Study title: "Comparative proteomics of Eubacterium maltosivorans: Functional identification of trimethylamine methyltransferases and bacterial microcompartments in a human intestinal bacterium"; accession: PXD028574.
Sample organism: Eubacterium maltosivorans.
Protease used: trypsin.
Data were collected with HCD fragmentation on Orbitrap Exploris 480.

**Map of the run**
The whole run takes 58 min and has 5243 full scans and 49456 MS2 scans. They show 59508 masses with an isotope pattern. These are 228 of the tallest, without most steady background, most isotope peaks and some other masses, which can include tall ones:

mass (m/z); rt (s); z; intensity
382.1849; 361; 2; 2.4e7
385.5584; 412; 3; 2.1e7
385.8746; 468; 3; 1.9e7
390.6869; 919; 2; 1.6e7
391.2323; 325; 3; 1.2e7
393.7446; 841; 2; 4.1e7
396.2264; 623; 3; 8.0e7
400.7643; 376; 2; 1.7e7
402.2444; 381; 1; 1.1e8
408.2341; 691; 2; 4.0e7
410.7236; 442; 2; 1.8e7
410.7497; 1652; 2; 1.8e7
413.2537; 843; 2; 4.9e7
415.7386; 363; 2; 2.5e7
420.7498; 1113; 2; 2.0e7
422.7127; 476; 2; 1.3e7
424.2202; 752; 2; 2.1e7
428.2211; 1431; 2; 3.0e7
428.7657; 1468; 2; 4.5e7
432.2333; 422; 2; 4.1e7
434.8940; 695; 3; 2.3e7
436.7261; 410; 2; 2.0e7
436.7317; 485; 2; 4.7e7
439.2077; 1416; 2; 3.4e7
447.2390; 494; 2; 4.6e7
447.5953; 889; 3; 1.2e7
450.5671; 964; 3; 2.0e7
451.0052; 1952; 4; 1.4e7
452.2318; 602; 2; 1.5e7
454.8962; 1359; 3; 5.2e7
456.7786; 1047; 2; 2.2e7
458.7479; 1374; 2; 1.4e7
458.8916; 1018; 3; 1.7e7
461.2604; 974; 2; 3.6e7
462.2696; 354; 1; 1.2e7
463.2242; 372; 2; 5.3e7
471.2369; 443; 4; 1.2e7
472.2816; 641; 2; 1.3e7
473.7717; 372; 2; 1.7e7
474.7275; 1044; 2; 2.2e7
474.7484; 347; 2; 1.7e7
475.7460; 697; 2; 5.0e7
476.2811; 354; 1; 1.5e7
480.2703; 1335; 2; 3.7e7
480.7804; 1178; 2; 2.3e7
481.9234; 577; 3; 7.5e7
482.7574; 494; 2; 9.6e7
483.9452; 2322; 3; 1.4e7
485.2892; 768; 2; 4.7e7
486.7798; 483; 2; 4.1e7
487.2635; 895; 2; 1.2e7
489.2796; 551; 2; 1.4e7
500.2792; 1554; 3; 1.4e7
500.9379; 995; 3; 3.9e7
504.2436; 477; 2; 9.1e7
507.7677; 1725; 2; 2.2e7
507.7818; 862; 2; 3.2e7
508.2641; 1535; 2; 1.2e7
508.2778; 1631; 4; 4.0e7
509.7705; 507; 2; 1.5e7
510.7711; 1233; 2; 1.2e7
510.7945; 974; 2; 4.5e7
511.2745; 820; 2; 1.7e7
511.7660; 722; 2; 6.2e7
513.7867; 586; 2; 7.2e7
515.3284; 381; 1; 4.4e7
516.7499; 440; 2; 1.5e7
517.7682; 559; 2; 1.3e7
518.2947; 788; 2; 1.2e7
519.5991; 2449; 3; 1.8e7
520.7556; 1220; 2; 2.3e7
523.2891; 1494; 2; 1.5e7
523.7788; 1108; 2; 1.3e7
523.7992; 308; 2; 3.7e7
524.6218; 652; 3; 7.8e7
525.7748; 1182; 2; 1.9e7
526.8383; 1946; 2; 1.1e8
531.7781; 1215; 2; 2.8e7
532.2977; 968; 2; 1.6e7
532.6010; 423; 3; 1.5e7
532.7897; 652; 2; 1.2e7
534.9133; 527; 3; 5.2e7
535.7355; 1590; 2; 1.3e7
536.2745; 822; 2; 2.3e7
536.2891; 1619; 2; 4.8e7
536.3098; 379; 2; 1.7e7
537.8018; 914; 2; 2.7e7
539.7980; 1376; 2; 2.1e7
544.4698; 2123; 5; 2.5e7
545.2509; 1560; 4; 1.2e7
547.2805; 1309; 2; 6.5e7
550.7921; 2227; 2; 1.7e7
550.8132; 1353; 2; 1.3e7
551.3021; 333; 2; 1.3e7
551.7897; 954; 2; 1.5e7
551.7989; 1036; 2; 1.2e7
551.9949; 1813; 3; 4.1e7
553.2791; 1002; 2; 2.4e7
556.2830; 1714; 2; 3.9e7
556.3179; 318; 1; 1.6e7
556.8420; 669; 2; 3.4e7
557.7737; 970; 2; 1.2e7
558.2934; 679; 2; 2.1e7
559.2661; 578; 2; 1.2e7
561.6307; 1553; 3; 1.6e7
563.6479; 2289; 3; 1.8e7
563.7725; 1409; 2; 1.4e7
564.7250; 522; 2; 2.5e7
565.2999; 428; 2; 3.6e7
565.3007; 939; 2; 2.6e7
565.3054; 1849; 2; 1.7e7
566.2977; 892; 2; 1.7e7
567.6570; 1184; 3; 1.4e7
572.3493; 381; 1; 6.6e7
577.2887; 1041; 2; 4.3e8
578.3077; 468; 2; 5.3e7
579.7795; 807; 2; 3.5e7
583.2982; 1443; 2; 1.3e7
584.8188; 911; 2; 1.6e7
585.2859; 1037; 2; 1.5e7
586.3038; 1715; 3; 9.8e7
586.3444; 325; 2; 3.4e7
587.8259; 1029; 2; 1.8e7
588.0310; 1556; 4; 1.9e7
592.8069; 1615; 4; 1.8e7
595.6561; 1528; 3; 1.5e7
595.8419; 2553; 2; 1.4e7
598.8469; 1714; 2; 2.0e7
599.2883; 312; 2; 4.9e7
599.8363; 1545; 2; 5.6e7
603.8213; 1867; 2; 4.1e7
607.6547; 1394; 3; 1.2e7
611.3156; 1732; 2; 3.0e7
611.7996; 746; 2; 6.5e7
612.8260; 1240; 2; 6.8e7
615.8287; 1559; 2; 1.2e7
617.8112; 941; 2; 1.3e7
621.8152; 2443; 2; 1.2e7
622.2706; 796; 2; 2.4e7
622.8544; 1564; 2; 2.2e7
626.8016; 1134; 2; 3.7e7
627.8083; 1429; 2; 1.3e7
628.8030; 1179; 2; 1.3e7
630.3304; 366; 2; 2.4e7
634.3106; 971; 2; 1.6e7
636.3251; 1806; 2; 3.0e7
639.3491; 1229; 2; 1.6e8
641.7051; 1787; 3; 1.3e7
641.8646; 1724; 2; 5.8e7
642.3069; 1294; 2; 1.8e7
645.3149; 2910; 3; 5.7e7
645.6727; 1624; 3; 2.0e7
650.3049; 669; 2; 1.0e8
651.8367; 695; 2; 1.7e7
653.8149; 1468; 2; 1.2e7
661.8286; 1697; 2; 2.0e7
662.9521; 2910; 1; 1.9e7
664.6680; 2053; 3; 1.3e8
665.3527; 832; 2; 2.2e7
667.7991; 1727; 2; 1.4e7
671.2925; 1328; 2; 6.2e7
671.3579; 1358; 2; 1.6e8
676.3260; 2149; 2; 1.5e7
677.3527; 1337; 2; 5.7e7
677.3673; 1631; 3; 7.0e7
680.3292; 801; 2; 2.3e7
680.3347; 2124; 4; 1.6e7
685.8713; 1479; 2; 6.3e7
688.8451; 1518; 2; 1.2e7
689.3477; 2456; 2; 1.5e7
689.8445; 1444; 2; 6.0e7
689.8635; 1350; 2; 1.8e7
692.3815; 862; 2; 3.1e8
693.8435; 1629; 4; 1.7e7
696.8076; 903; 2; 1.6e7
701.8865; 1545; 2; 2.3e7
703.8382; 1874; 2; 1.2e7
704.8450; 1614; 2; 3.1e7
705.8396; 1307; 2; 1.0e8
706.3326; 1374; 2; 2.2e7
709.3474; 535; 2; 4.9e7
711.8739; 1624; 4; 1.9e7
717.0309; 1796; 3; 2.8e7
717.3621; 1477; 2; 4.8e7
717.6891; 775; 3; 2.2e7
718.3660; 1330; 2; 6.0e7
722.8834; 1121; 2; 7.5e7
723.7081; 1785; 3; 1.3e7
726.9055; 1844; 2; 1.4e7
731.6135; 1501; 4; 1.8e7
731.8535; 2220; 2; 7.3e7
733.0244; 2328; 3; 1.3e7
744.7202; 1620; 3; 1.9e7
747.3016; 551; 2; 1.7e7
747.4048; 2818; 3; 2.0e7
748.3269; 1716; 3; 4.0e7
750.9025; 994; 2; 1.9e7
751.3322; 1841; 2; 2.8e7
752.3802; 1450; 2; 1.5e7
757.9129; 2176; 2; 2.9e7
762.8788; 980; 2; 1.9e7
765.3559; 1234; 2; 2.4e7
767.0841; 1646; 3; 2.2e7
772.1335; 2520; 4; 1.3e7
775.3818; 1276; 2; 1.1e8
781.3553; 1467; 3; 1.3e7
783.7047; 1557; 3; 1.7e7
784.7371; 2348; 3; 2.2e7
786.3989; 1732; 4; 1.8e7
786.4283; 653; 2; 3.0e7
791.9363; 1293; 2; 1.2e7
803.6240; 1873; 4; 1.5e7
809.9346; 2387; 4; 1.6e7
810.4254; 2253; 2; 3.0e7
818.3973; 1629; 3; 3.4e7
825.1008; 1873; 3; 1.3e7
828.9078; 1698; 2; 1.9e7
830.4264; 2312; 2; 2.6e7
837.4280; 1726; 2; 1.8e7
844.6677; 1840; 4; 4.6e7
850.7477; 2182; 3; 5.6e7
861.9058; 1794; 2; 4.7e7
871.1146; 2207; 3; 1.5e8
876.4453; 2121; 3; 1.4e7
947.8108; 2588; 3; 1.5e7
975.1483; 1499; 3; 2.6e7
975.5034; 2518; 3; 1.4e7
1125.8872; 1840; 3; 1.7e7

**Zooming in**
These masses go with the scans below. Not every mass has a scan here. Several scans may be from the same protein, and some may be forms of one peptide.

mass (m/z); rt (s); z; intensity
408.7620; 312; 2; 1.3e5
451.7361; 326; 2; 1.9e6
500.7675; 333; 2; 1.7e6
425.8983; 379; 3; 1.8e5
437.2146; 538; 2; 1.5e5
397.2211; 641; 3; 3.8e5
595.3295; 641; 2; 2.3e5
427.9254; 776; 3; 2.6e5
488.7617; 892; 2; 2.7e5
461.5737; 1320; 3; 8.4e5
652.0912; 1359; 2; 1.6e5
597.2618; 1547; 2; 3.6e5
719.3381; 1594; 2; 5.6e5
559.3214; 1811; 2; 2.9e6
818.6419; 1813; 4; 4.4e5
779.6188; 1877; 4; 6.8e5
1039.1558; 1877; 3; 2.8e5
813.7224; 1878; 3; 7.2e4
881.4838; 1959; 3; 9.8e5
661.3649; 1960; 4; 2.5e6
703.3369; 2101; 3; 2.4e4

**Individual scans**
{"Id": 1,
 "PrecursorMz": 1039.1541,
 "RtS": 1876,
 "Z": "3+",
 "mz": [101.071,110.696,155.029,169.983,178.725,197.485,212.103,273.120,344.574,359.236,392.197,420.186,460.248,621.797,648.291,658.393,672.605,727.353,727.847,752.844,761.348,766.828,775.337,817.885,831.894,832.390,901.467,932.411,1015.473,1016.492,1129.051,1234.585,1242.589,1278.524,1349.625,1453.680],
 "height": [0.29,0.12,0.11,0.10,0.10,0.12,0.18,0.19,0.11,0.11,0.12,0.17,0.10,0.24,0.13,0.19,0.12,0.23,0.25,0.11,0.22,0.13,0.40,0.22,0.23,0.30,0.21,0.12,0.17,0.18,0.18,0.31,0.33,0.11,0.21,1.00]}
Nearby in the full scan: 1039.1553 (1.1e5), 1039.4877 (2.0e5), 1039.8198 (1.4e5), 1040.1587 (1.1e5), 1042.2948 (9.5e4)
Assignment: GSQFLDPDGHFPNHIPNPEDQDAIDAIR
Estimated probability: 90%
Peak annotations: 359.236 is y3; 658.393 is y6; 901.467 is y8; 1016.492 is y9; 1242.589 is y11; 621.797 is y11++; 1453.680 is y13; 727.353 is y13++; 1234.585 is y22++; 273.120 is b3; 420.186 is b4; 648.291 is b6; 775.337 is b14++; 831.894 is b15++; 766.828 is b14-NH3++; 212.103 is PN internal; 101.071 is Q immonium; 832.390 is b15++ isotope

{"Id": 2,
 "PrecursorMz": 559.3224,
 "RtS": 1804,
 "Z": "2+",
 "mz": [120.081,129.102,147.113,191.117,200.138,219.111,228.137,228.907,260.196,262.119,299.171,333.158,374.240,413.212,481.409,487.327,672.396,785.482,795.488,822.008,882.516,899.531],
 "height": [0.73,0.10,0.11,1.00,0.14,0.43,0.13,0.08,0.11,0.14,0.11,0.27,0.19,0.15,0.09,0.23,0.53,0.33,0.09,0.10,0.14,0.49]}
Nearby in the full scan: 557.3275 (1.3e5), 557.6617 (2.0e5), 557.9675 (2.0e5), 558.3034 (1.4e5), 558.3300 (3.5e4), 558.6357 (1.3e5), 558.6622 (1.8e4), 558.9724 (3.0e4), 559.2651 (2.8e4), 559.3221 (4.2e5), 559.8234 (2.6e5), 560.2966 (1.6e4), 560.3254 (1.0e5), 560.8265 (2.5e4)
Assignment: AFNLNALNIK
Estimated probability: 99%
Peak annotations: 147.113 is y1; 260.196 is y2; 374.240 is y3; 487.327 is y4; 672.396 is y6; 785.482 is y7; 899.531 is y8; 219.111 is b2; 333.158 is b3; 129.102 is y1-H2O; 882.516 is y8-NH3; 191.117 is a2; 262.119 is FN internal; 299.171 is LNA internal; 413.212 is NLNA internal; 120.081 is F immonium

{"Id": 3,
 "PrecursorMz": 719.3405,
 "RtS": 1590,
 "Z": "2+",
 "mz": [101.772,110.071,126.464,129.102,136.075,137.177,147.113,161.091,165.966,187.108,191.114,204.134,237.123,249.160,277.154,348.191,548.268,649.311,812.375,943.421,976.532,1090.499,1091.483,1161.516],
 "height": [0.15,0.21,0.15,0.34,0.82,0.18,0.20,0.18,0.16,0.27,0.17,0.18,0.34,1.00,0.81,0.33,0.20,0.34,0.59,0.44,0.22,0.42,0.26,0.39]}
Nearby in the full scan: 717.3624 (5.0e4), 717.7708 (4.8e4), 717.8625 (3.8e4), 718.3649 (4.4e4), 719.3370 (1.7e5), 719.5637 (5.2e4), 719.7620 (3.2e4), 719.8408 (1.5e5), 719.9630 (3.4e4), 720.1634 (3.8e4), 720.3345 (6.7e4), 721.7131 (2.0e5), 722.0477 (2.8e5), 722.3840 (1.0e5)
Assignment: LYAFMYTTQDGK
Estimated probability: 99%
Peak annotations: 147.113 is y1; 204.134 is y2; 548.268 is y5; 649.311 is y6; 812.375 is y7; 943.421 is y8; 1090.499 is y9; 1161.516 is y10; 277.154 is b2; 348.191 is b3; 129.102 is y1-H2O; 187.108 is y2-NH3; 249.160 is a2; 136.075 is Y immonium

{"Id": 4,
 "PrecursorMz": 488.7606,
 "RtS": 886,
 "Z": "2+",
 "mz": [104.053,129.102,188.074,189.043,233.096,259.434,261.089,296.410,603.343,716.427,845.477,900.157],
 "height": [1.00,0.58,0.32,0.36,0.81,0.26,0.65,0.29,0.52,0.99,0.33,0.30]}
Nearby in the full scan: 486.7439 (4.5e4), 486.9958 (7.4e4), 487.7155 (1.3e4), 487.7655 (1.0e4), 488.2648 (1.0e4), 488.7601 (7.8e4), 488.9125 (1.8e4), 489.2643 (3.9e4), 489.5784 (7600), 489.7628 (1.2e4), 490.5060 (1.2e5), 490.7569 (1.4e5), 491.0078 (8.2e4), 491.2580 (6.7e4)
Assignment: MEIQNITK
Estimated probability: 90%
Peak annotations: 603.343 is y5; 716.427 is y6; 845.477 is y7; 261.089 is b2; 129.102 is y1-H2O; 233.096 is a2; 104.053 is M immonium

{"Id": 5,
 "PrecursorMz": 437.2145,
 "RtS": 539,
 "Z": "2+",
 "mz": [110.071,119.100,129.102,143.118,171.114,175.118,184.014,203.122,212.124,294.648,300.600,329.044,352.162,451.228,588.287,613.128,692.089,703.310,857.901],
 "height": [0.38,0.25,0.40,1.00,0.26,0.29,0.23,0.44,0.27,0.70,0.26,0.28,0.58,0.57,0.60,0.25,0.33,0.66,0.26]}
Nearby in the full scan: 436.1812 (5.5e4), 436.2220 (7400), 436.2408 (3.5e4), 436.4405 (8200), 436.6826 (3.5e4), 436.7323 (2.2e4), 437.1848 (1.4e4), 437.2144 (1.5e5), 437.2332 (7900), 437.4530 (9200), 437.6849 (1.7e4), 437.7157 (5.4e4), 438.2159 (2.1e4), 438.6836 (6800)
Assignment: GLDHFER
Estimated probability: 80%
Peak annotations: 175.118 is y1; 451.228 is y3; 588.287 is y4; 294.648 is y4++; 703.310 is y5; 352.162 is y5++; 171.114 is b2; 143.118 is a2; 110.071 is H immonium

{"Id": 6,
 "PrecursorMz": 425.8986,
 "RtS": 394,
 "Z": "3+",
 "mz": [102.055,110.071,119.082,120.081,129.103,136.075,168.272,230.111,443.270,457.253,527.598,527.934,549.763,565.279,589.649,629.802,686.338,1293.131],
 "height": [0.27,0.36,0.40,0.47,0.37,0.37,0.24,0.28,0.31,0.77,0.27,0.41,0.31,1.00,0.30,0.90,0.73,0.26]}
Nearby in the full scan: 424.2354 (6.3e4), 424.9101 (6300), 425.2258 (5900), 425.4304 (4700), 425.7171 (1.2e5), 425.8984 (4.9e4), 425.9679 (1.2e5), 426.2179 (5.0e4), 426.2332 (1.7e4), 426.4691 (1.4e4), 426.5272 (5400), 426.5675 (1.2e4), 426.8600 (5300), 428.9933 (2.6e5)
Assignment: no reliable match

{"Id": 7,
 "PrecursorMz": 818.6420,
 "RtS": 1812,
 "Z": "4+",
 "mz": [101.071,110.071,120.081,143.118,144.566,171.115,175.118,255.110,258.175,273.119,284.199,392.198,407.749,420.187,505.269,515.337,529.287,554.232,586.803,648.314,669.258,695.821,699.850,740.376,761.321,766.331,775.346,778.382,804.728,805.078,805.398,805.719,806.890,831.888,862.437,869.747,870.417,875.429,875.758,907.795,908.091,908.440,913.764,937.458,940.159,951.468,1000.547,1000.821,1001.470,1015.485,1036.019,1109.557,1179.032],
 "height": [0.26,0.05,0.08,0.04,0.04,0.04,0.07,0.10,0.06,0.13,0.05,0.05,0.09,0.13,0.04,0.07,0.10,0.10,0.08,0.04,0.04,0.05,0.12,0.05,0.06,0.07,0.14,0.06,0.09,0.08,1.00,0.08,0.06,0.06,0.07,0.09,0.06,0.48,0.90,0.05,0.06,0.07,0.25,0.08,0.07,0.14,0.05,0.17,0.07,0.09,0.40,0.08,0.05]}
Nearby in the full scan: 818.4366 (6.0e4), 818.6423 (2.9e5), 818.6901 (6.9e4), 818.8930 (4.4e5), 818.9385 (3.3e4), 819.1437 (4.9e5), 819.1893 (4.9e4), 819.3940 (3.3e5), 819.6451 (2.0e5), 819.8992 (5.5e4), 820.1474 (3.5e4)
Against scan 1, the neutral mass is about 156.10 Da heavier. Shared peaks include that scan's b3, b4, b14++ and b15++. Shifted by that mass, divided by the ion's charge: that scan's y3 to 515.337 (y4 here), y11++ to 699.850 (y12++ here), y13++ to 805.398 (y14++ here).
Assignment: GSQFLDPDGHFPNHIPNPEDQDAIDAIRR
Estimated probability: 99%
Peak annotations: 175.118 is y1; 515.337 is y4; 258.175 is y4++; 407.749 is y7++; 529.287 is y9++; 586.803 is y10++; 699.850 is y12++; 805.398 is y14++; 1036.019 is y18++; 1109.557 is y19++; 804.728 is y21+++; 875.429 is y23+++; 913.764 is y24+++; 951.468 is y25+++; 273.119 is b3; 420.187 is b4; 775.346 is b14++; 831.888 is b15++; 255.110 is b3-H2O; 766.331 is b14-H2O++; 554.232 is PDGHF internal; 101.071 is Q immonium; 110.071 is H immonium; 120.081 is F immonium; 875.758 is y23+++ isotope

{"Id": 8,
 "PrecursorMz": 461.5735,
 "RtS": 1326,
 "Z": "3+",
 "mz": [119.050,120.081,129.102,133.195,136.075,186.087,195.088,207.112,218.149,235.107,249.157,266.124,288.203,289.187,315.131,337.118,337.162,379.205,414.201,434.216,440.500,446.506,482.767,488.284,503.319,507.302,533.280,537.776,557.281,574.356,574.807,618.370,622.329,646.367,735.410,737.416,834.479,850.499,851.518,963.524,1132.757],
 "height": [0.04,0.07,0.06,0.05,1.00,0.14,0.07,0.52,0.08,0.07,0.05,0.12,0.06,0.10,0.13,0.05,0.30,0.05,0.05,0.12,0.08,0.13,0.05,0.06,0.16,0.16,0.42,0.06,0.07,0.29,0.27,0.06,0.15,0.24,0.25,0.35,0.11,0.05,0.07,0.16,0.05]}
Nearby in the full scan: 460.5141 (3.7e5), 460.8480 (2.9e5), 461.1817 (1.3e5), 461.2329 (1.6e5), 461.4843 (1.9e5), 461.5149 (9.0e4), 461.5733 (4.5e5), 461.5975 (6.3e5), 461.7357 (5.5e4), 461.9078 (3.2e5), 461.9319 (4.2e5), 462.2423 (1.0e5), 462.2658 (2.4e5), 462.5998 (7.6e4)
Assignment: AYGQEVLDGFRK
Estimated probability: 99%
Peak annotations: 507.302 is y4; 622.329 is y5; 735.410 is y6; 834.479 is y7; 963.524 is y8; 574.807 is y10++; 235.107 is b2; 129.102 is y1-H2O; 537.776 is y9-NH3++; 207.112 is a2; 186.087 is GQ internal; 315.131 is GQE internal; 120.081 is F immonium; 136.075 is Y immonium
Likely co-fragmented peptide: GHAAPVLYATLAAK (3+, m/z 461.60): 195.088 is b2; 218.149 is y2; 266.124 is b3; 289.187 is y3; 337.162 is b4; 434.216 is b5; 503.319 is y5; 533.280 is b6; 574.356 is y6; 646.367 is b7; 737.416 is y7; 850.499 is y8

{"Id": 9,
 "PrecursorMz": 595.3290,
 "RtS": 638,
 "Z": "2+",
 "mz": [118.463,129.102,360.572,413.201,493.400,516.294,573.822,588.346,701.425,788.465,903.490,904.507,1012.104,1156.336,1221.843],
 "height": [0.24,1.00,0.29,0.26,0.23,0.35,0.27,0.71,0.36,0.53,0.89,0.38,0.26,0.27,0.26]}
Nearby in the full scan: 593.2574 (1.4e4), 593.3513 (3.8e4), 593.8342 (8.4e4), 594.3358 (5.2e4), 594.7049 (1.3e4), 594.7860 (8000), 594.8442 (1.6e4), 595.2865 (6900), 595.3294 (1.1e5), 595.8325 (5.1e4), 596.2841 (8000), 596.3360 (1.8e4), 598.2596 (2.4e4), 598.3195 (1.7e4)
Assignment: TGKDSLSVAVGR
Estimated probability: 90%
Peak annotations: 588.346 is y6; 701.425 is y7; 788.465 is y8; 903.490 is y9; 516.294 is y10++

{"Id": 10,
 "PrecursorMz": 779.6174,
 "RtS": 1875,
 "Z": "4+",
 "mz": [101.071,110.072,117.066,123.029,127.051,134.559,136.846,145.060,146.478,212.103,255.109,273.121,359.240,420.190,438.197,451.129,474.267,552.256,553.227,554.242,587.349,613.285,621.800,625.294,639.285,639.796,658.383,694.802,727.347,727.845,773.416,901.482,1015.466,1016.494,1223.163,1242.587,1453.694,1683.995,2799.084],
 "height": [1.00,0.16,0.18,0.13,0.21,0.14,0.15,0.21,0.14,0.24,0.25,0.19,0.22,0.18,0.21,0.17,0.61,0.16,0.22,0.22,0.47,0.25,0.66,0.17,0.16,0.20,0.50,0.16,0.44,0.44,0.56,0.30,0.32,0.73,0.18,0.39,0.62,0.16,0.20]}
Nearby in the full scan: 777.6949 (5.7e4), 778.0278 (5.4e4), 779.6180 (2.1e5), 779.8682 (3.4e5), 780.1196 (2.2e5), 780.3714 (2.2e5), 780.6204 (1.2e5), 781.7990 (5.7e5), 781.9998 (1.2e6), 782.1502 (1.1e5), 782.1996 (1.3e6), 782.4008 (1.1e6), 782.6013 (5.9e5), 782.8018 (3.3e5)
Same neutral mass as scan 1, in a different charge state and at about the same time. Recurring here: that scan's y3, y6, y8, y9, y11, y11++, y13 and y13++.
Assignment: GSQFLDPDGHFPNHIPNPEDQDAIDAIR
Estimated probability: 90%
Peak annotations: 359.240 is y3; 474.267 is y4; 587.349 is y5; 658.383 is y6; 773.416 is y7; 901.482 is y8; 1016.494 is y9; 1242.587 is y11; 621.800 is y11++; 1453.694 is y13; 727.347 is y13++; 145.060 is b2; 273.121 is b3; 420.190 is b4; 625.294 is b17+++; 613.285 is y11-NH3++; 127.051 is b2-H2O; 255.109 is b3-H2O; 117.066 is a2; 212.103 is PN internal; 438.197 is PNPE internal; 553.227 is PNPED internal; 101.071 is Q immonium; 110.072 is H immonium; 727.845 is y13++ isotope

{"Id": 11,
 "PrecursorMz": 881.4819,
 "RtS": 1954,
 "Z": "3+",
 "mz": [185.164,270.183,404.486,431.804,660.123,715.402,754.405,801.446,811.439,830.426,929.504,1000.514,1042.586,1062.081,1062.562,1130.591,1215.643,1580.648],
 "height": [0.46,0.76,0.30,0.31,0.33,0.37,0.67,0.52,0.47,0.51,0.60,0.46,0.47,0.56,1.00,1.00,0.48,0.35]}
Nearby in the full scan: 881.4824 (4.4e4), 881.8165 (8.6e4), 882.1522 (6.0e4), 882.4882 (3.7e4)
Assignment: IVGIHGSPRPQGNSTVLVDAVLEGAR
Estimated probability: 90%
Peak annotations: 715.402 is y7; 830.426 is y8; 929.504 is y9; 1042.586 is y10; 1062.081 is y21++; 1130.591 is y22++; 1215.643 is y24++; 270.183 is b3; 185.164 is a2

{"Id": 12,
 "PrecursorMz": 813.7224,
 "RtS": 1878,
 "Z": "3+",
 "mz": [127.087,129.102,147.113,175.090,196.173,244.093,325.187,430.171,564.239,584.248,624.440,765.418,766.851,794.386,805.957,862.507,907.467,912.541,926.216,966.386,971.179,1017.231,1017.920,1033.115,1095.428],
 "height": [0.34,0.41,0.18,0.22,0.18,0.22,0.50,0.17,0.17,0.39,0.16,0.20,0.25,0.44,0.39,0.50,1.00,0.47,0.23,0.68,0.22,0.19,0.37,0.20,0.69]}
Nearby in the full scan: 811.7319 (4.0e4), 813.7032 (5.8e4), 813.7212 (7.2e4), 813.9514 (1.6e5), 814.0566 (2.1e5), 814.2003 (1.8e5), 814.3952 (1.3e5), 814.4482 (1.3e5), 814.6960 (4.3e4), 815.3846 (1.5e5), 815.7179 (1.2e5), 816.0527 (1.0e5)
Assignment: MSLHDPIIPLNIESDEAGGC(pam)EK
Estimated probability: 35%
Peak annotations: 147.113 is y1; 564.239 is y5; 966.386 is y9; 1095.428 is y10; 766.851 is y14++; 584.248 is b5; 794.386 is b7; 907.467 is b8; 129.102 is y1-H2O; 325.187 is PLN internal

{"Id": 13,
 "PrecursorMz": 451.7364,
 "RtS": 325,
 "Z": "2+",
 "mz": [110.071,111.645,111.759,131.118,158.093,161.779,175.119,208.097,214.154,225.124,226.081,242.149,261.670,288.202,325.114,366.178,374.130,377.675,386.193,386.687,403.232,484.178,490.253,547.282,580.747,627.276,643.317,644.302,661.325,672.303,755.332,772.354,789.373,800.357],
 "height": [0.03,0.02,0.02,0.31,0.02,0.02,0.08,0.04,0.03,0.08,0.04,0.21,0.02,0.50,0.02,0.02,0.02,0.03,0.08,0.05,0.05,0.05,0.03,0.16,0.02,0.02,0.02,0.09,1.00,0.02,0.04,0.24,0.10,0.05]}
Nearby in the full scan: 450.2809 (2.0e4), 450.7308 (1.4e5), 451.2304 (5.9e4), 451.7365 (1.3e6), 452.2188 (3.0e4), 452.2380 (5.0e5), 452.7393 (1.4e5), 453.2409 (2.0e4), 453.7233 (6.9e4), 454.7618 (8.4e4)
Assignment: LQNGSDIR
Estimated probability: 99%
Peak annotations: 175.119 is y1; 288.202 is y2; 403.232 is y3; 490.253 is y4; 547.282 is y5; 661.325 is y6; 789.373 is y7; 242.149 is b2; 158.093 is y1-NH3; 643.317 is y6-H2O; 644.302 is y6-NH3; 772.354 is y7-NH3; 386.193 is y7-H2O++; 386.687 is y7-NH3++; 225.124 is b2-NH3; 214.154 is a2; 374.130 is NGSD internal

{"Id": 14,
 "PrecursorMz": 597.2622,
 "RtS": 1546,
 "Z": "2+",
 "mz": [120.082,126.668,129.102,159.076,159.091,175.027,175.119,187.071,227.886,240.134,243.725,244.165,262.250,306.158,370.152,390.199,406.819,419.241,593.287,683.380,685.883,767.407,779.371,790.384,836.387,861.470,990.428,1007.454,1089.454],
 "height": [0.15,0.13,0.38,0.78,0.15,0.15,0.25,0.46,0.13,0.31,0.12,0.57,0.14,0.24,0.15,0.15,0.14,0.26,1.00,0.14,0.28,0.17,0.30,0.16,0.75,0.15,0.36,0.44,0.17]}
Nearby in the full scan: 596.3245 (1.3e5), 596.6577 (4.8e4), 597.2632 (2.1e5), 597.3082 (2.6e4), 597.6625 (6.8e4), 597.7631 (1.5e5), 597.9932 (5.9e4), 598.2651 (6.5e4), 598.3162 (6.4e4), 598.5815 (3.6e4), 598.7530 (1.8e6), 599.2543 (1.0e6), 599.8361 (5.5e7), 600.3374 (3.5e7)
Assignment: DAGNGWC(pam)LMR
Estimated probability: 90%
Peak annotations: 175.119 is y1; 306.158 is y2; 419.241 is y3; 593.287 is y4; 779.371 is y5; 836.387 is y6; 1007.454 is y8; 187.071 is b2; 990.428 is y8-NH3; 159.076 is a2; 159.091 is W immonium

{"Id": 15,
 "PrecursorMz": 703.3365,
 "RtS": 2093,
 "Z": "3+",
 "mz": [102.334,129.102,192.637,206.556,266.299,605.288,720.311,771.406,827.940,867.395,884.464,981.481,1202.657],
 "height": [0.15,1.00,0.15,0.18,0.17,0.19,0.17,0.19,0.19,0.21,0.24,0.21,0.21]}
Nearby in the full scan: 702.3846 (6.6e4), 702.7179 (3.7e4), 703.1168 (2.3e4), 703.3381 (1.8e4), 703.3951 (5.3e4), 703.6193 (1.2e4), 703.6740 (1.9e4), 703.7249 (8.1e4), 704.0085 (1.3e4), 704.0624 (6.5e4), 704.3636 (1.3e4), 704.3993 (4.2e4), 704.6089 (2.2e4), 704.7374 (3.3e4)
Assignment: AVIDNQADMGIIFDTDVDR
Estimated probability: 60%
Peak annotations: 605.288 is y5; 720.311 is y6; 867.395 is y7

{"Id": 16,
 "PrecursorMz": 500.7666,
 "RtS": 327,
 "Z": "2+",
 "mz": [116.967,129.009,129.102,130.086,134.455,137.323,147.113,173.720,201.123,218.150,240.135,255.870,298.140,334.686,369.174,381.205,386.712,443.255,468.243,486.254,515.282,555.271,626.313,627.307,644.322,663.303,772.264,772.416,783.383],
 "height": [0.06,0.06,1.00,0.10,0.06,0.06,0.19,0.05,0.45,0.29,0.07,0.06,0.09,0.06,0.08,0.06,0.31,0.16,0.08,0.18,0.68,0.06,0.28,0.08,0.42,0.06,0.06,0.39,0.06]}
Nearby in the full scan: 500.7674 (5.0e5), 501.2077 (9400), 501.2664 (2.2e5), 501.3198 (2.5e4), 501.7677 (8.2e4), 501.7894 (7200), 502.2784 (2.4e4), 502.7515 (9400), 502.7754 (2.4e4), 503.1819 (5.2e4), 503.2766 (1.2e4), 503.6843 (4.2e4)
Assignment: DLKEPAEAK
Estimated probability: 99%
Peak annotations: 147.113 is y1; 218.150 is y2; 515.282 is y5; 644.322 is y6; 772.416 is y7; 386.712 is y7++; 443.255 is y8++; 486.254 is b4; 783.383 is b7; 129.102 is y1-H2O; 130.086 is y1-NH3; 626.313 is y6-H2O; 468.243 is b4-H2O; 201.123 is a2; 298.140 is EPA internal; 369.174 is PAEA internal

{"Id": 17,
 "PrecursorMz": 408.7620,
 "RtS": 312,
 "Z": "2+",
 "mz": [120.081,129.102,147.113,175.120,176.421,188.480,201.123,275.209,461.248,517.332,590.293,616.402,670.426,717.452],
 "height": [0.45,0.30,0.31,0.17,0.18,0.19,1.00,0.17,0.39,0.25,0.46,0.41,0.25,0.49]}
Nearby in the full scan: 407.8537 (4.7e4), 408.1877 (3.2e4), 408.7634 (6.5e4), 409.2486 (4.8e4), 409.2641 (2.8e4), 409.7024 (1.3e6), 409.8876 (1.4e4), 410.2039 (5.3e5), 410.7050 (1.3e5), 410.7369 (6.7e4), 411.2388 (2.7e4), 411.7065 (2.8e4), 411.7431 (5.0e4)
Assignment: VTVLEKK
Estimated probability: 90%
Peak annotations: 147.113 is y1; 275.209 is y2; 517.332 is y4; 616.402 is y5; 717.452 is y6; 201.123 is b2; 670.426 is b6; 129.102 is y1-H2O

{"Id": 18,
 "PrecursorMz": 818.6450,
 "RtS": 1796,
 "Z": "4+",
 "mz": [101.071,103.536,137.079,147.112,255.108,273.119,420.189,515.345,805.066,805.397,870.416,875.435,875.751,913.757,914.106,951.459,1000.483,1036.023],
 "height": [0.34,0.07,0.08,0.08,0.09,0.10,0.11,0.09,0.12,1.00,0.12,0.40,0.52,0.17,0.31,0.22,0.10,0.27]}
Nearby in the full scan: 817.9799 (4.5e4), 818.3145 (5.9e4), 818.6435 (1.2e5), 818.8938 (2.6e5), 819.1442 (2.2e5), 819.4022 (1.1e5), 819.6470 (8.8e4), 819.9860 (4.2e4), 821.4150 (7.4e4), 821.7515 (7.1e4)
The same precursor as scan 7 and at about the same time. Shared peaks include scan 7's b3, b4, y4, y14++, y18++, y23+++, y24+++ and y25+++.
Assignment: GSQFLDPDGHFPNHIPNPEDQDAIDAIRR
Estimated probability: 90%
Peak annotations: 515.345 is y4; 805.397 is y14++; 1036.023 is y18++; 875.435 is y23+++; 913.757 is y24+++; 951.459 is y25+++; 1000.483 is y26+++; 273.119 is b3; 420.189 is b4; 255.108 is b3-H2O; 101.071 is Q immonium

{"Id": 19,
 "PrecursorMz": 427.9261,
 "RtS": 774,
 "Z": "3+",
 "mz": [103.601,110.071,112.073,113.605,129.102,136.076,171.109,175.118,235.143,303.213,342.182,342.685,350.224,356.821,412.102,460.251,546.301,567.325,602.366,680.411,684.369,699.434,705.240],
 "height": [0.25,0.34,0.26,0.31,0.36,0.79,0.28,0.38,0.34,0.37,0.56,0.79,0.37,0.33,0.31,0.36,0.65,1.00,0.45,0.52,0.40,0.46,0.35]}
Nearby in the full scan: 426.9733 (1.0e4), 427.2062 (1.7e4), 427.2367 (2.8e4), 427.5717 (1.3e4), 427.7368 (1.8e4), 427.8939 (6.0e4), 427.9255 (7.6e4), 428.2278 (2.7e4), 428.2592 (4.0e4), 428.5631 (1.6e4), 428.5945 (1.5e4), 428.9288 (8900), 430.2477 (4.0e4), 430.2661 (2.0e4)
Assignment: LREPALALDKR
Estimated probability: 90%
Peak annotations: 175.118 is y1; 303.213 is y2; 602.366 is y5; 567.325 is b5; 680.411 is b6

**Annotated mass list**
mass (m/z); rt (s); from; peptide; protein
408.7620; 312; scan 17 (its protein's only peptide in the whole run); VTVLEKK; Aminoacetone oxidase family FAD-binding enzyme (A0A4P9C3S9) (rests on one peptide)
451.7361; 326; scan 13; LQNGSDIR; Phosphomannomutase/phosphoglucomutase (A0A4P9CDA5)
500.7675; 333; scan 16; DLKEPAEAK; Phosphomannomutase/phosphoglucomutase (A0A4P9CDA5)
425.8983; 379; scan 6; unlabelled; -
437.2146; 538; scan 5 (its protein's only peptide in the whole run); GLDHFER (uncertain); Glycerate kinase (A0A4P9C5X5), if the peptide is right (rests on one peptide)
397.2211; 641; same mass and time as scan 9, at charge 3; TGKDSLSVAVGR; Phosphomannomutase/phosphoglucomutase (A0A4P9CDA5)
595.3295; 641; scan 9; TGKDSLSVAVGR; Phosphomannomutase/phosphoglucomutase (A0A4P9CDA5)
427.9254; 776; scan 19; LREPALALDKR; Uroporphyrinogen decarboxylase (URO-D) domain-containing protein (A0A4P9CCD5)
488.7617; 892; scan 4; MEIQNITK; Phosphomannomutase/phosphoglucomutase (A0A4P9CDA5)
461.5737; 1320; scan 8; AYGQEVLDGFRK; Phosphomannomutase/phosphoglucomutase (A0A4P9CDA5)
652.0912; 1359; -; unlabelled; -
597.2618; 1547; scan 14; DAGNGWC(pam)LMR; Phosphomannomutase/phosphoglucomutase (A0A4P9CDA5)
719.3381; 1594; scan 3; LYAFMYTTQDGK; Flavodoxin family protein (A0A4P9C923)
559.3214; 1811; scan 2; AFNLNALNIK; Flavodoxin family protein (A0A4P9C923)
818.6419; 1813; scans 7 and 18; GSQFLDPDGHFPNHIPNPEDQDAIDAIRR; Phosphomannomutase/phosphoglucomutase (A0A4P9CDA5)
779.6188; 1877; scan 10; GSQFLDPDGHFPNHIPNPEDQDAIDAIR; Phosphomannomutase/phosphoglucomutase (A0A4P9CDA5)
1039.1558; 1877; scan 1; GSQFLDPDGHFPNHIPNPEDQDAIDAIR; Phosphomannomutase/phosphoglucomutase (A0A4P9CDA5)
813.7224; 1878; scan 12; MSLHDPIIPLNIESDEAGGC(pam)EK (only a guess); Phosphomannomutase/phosphoglucomutase (A0A4P9CDA5), if the peptide is right
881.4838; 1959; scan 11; IVGIHGSPRPQGNSTVLVDAVLEGAR; Flavodoxin family protein (A0A4P9C923)
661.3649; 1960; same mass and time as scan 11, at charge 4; IVGIHGSPRPQGNSTVLVDAVLEGAR; Flavodoxin family protein (A0A4P9C923)
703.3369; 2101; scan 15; AVIDNQADMGIIFDTDVDR (uncertain); Phosphomannomutase/phosphoglucomutase (A0A4P9CDA5), if the peptide is right

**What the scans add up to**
- Scans 1, 4, 7, 8, 9, 10, 13, 14, 16 and 18: 8 peptides of Phosphomannomutase/phosphoglucomutase (CPZ25_015440, A0A4P9CDA5). These scans cover residues 1-16, 50-61, 217-245, 390-398, 411-422 and 447-456 of its 495 residues. Scans 12 and 15 may belong here too.
- Scans 2, 3 and 11: 3 peptides of Flavodoxin family protein (CPZ25_007540, A0A4P9C923). These scans cover residues 5-30, 38-47 and 104-115 of its 185 residues.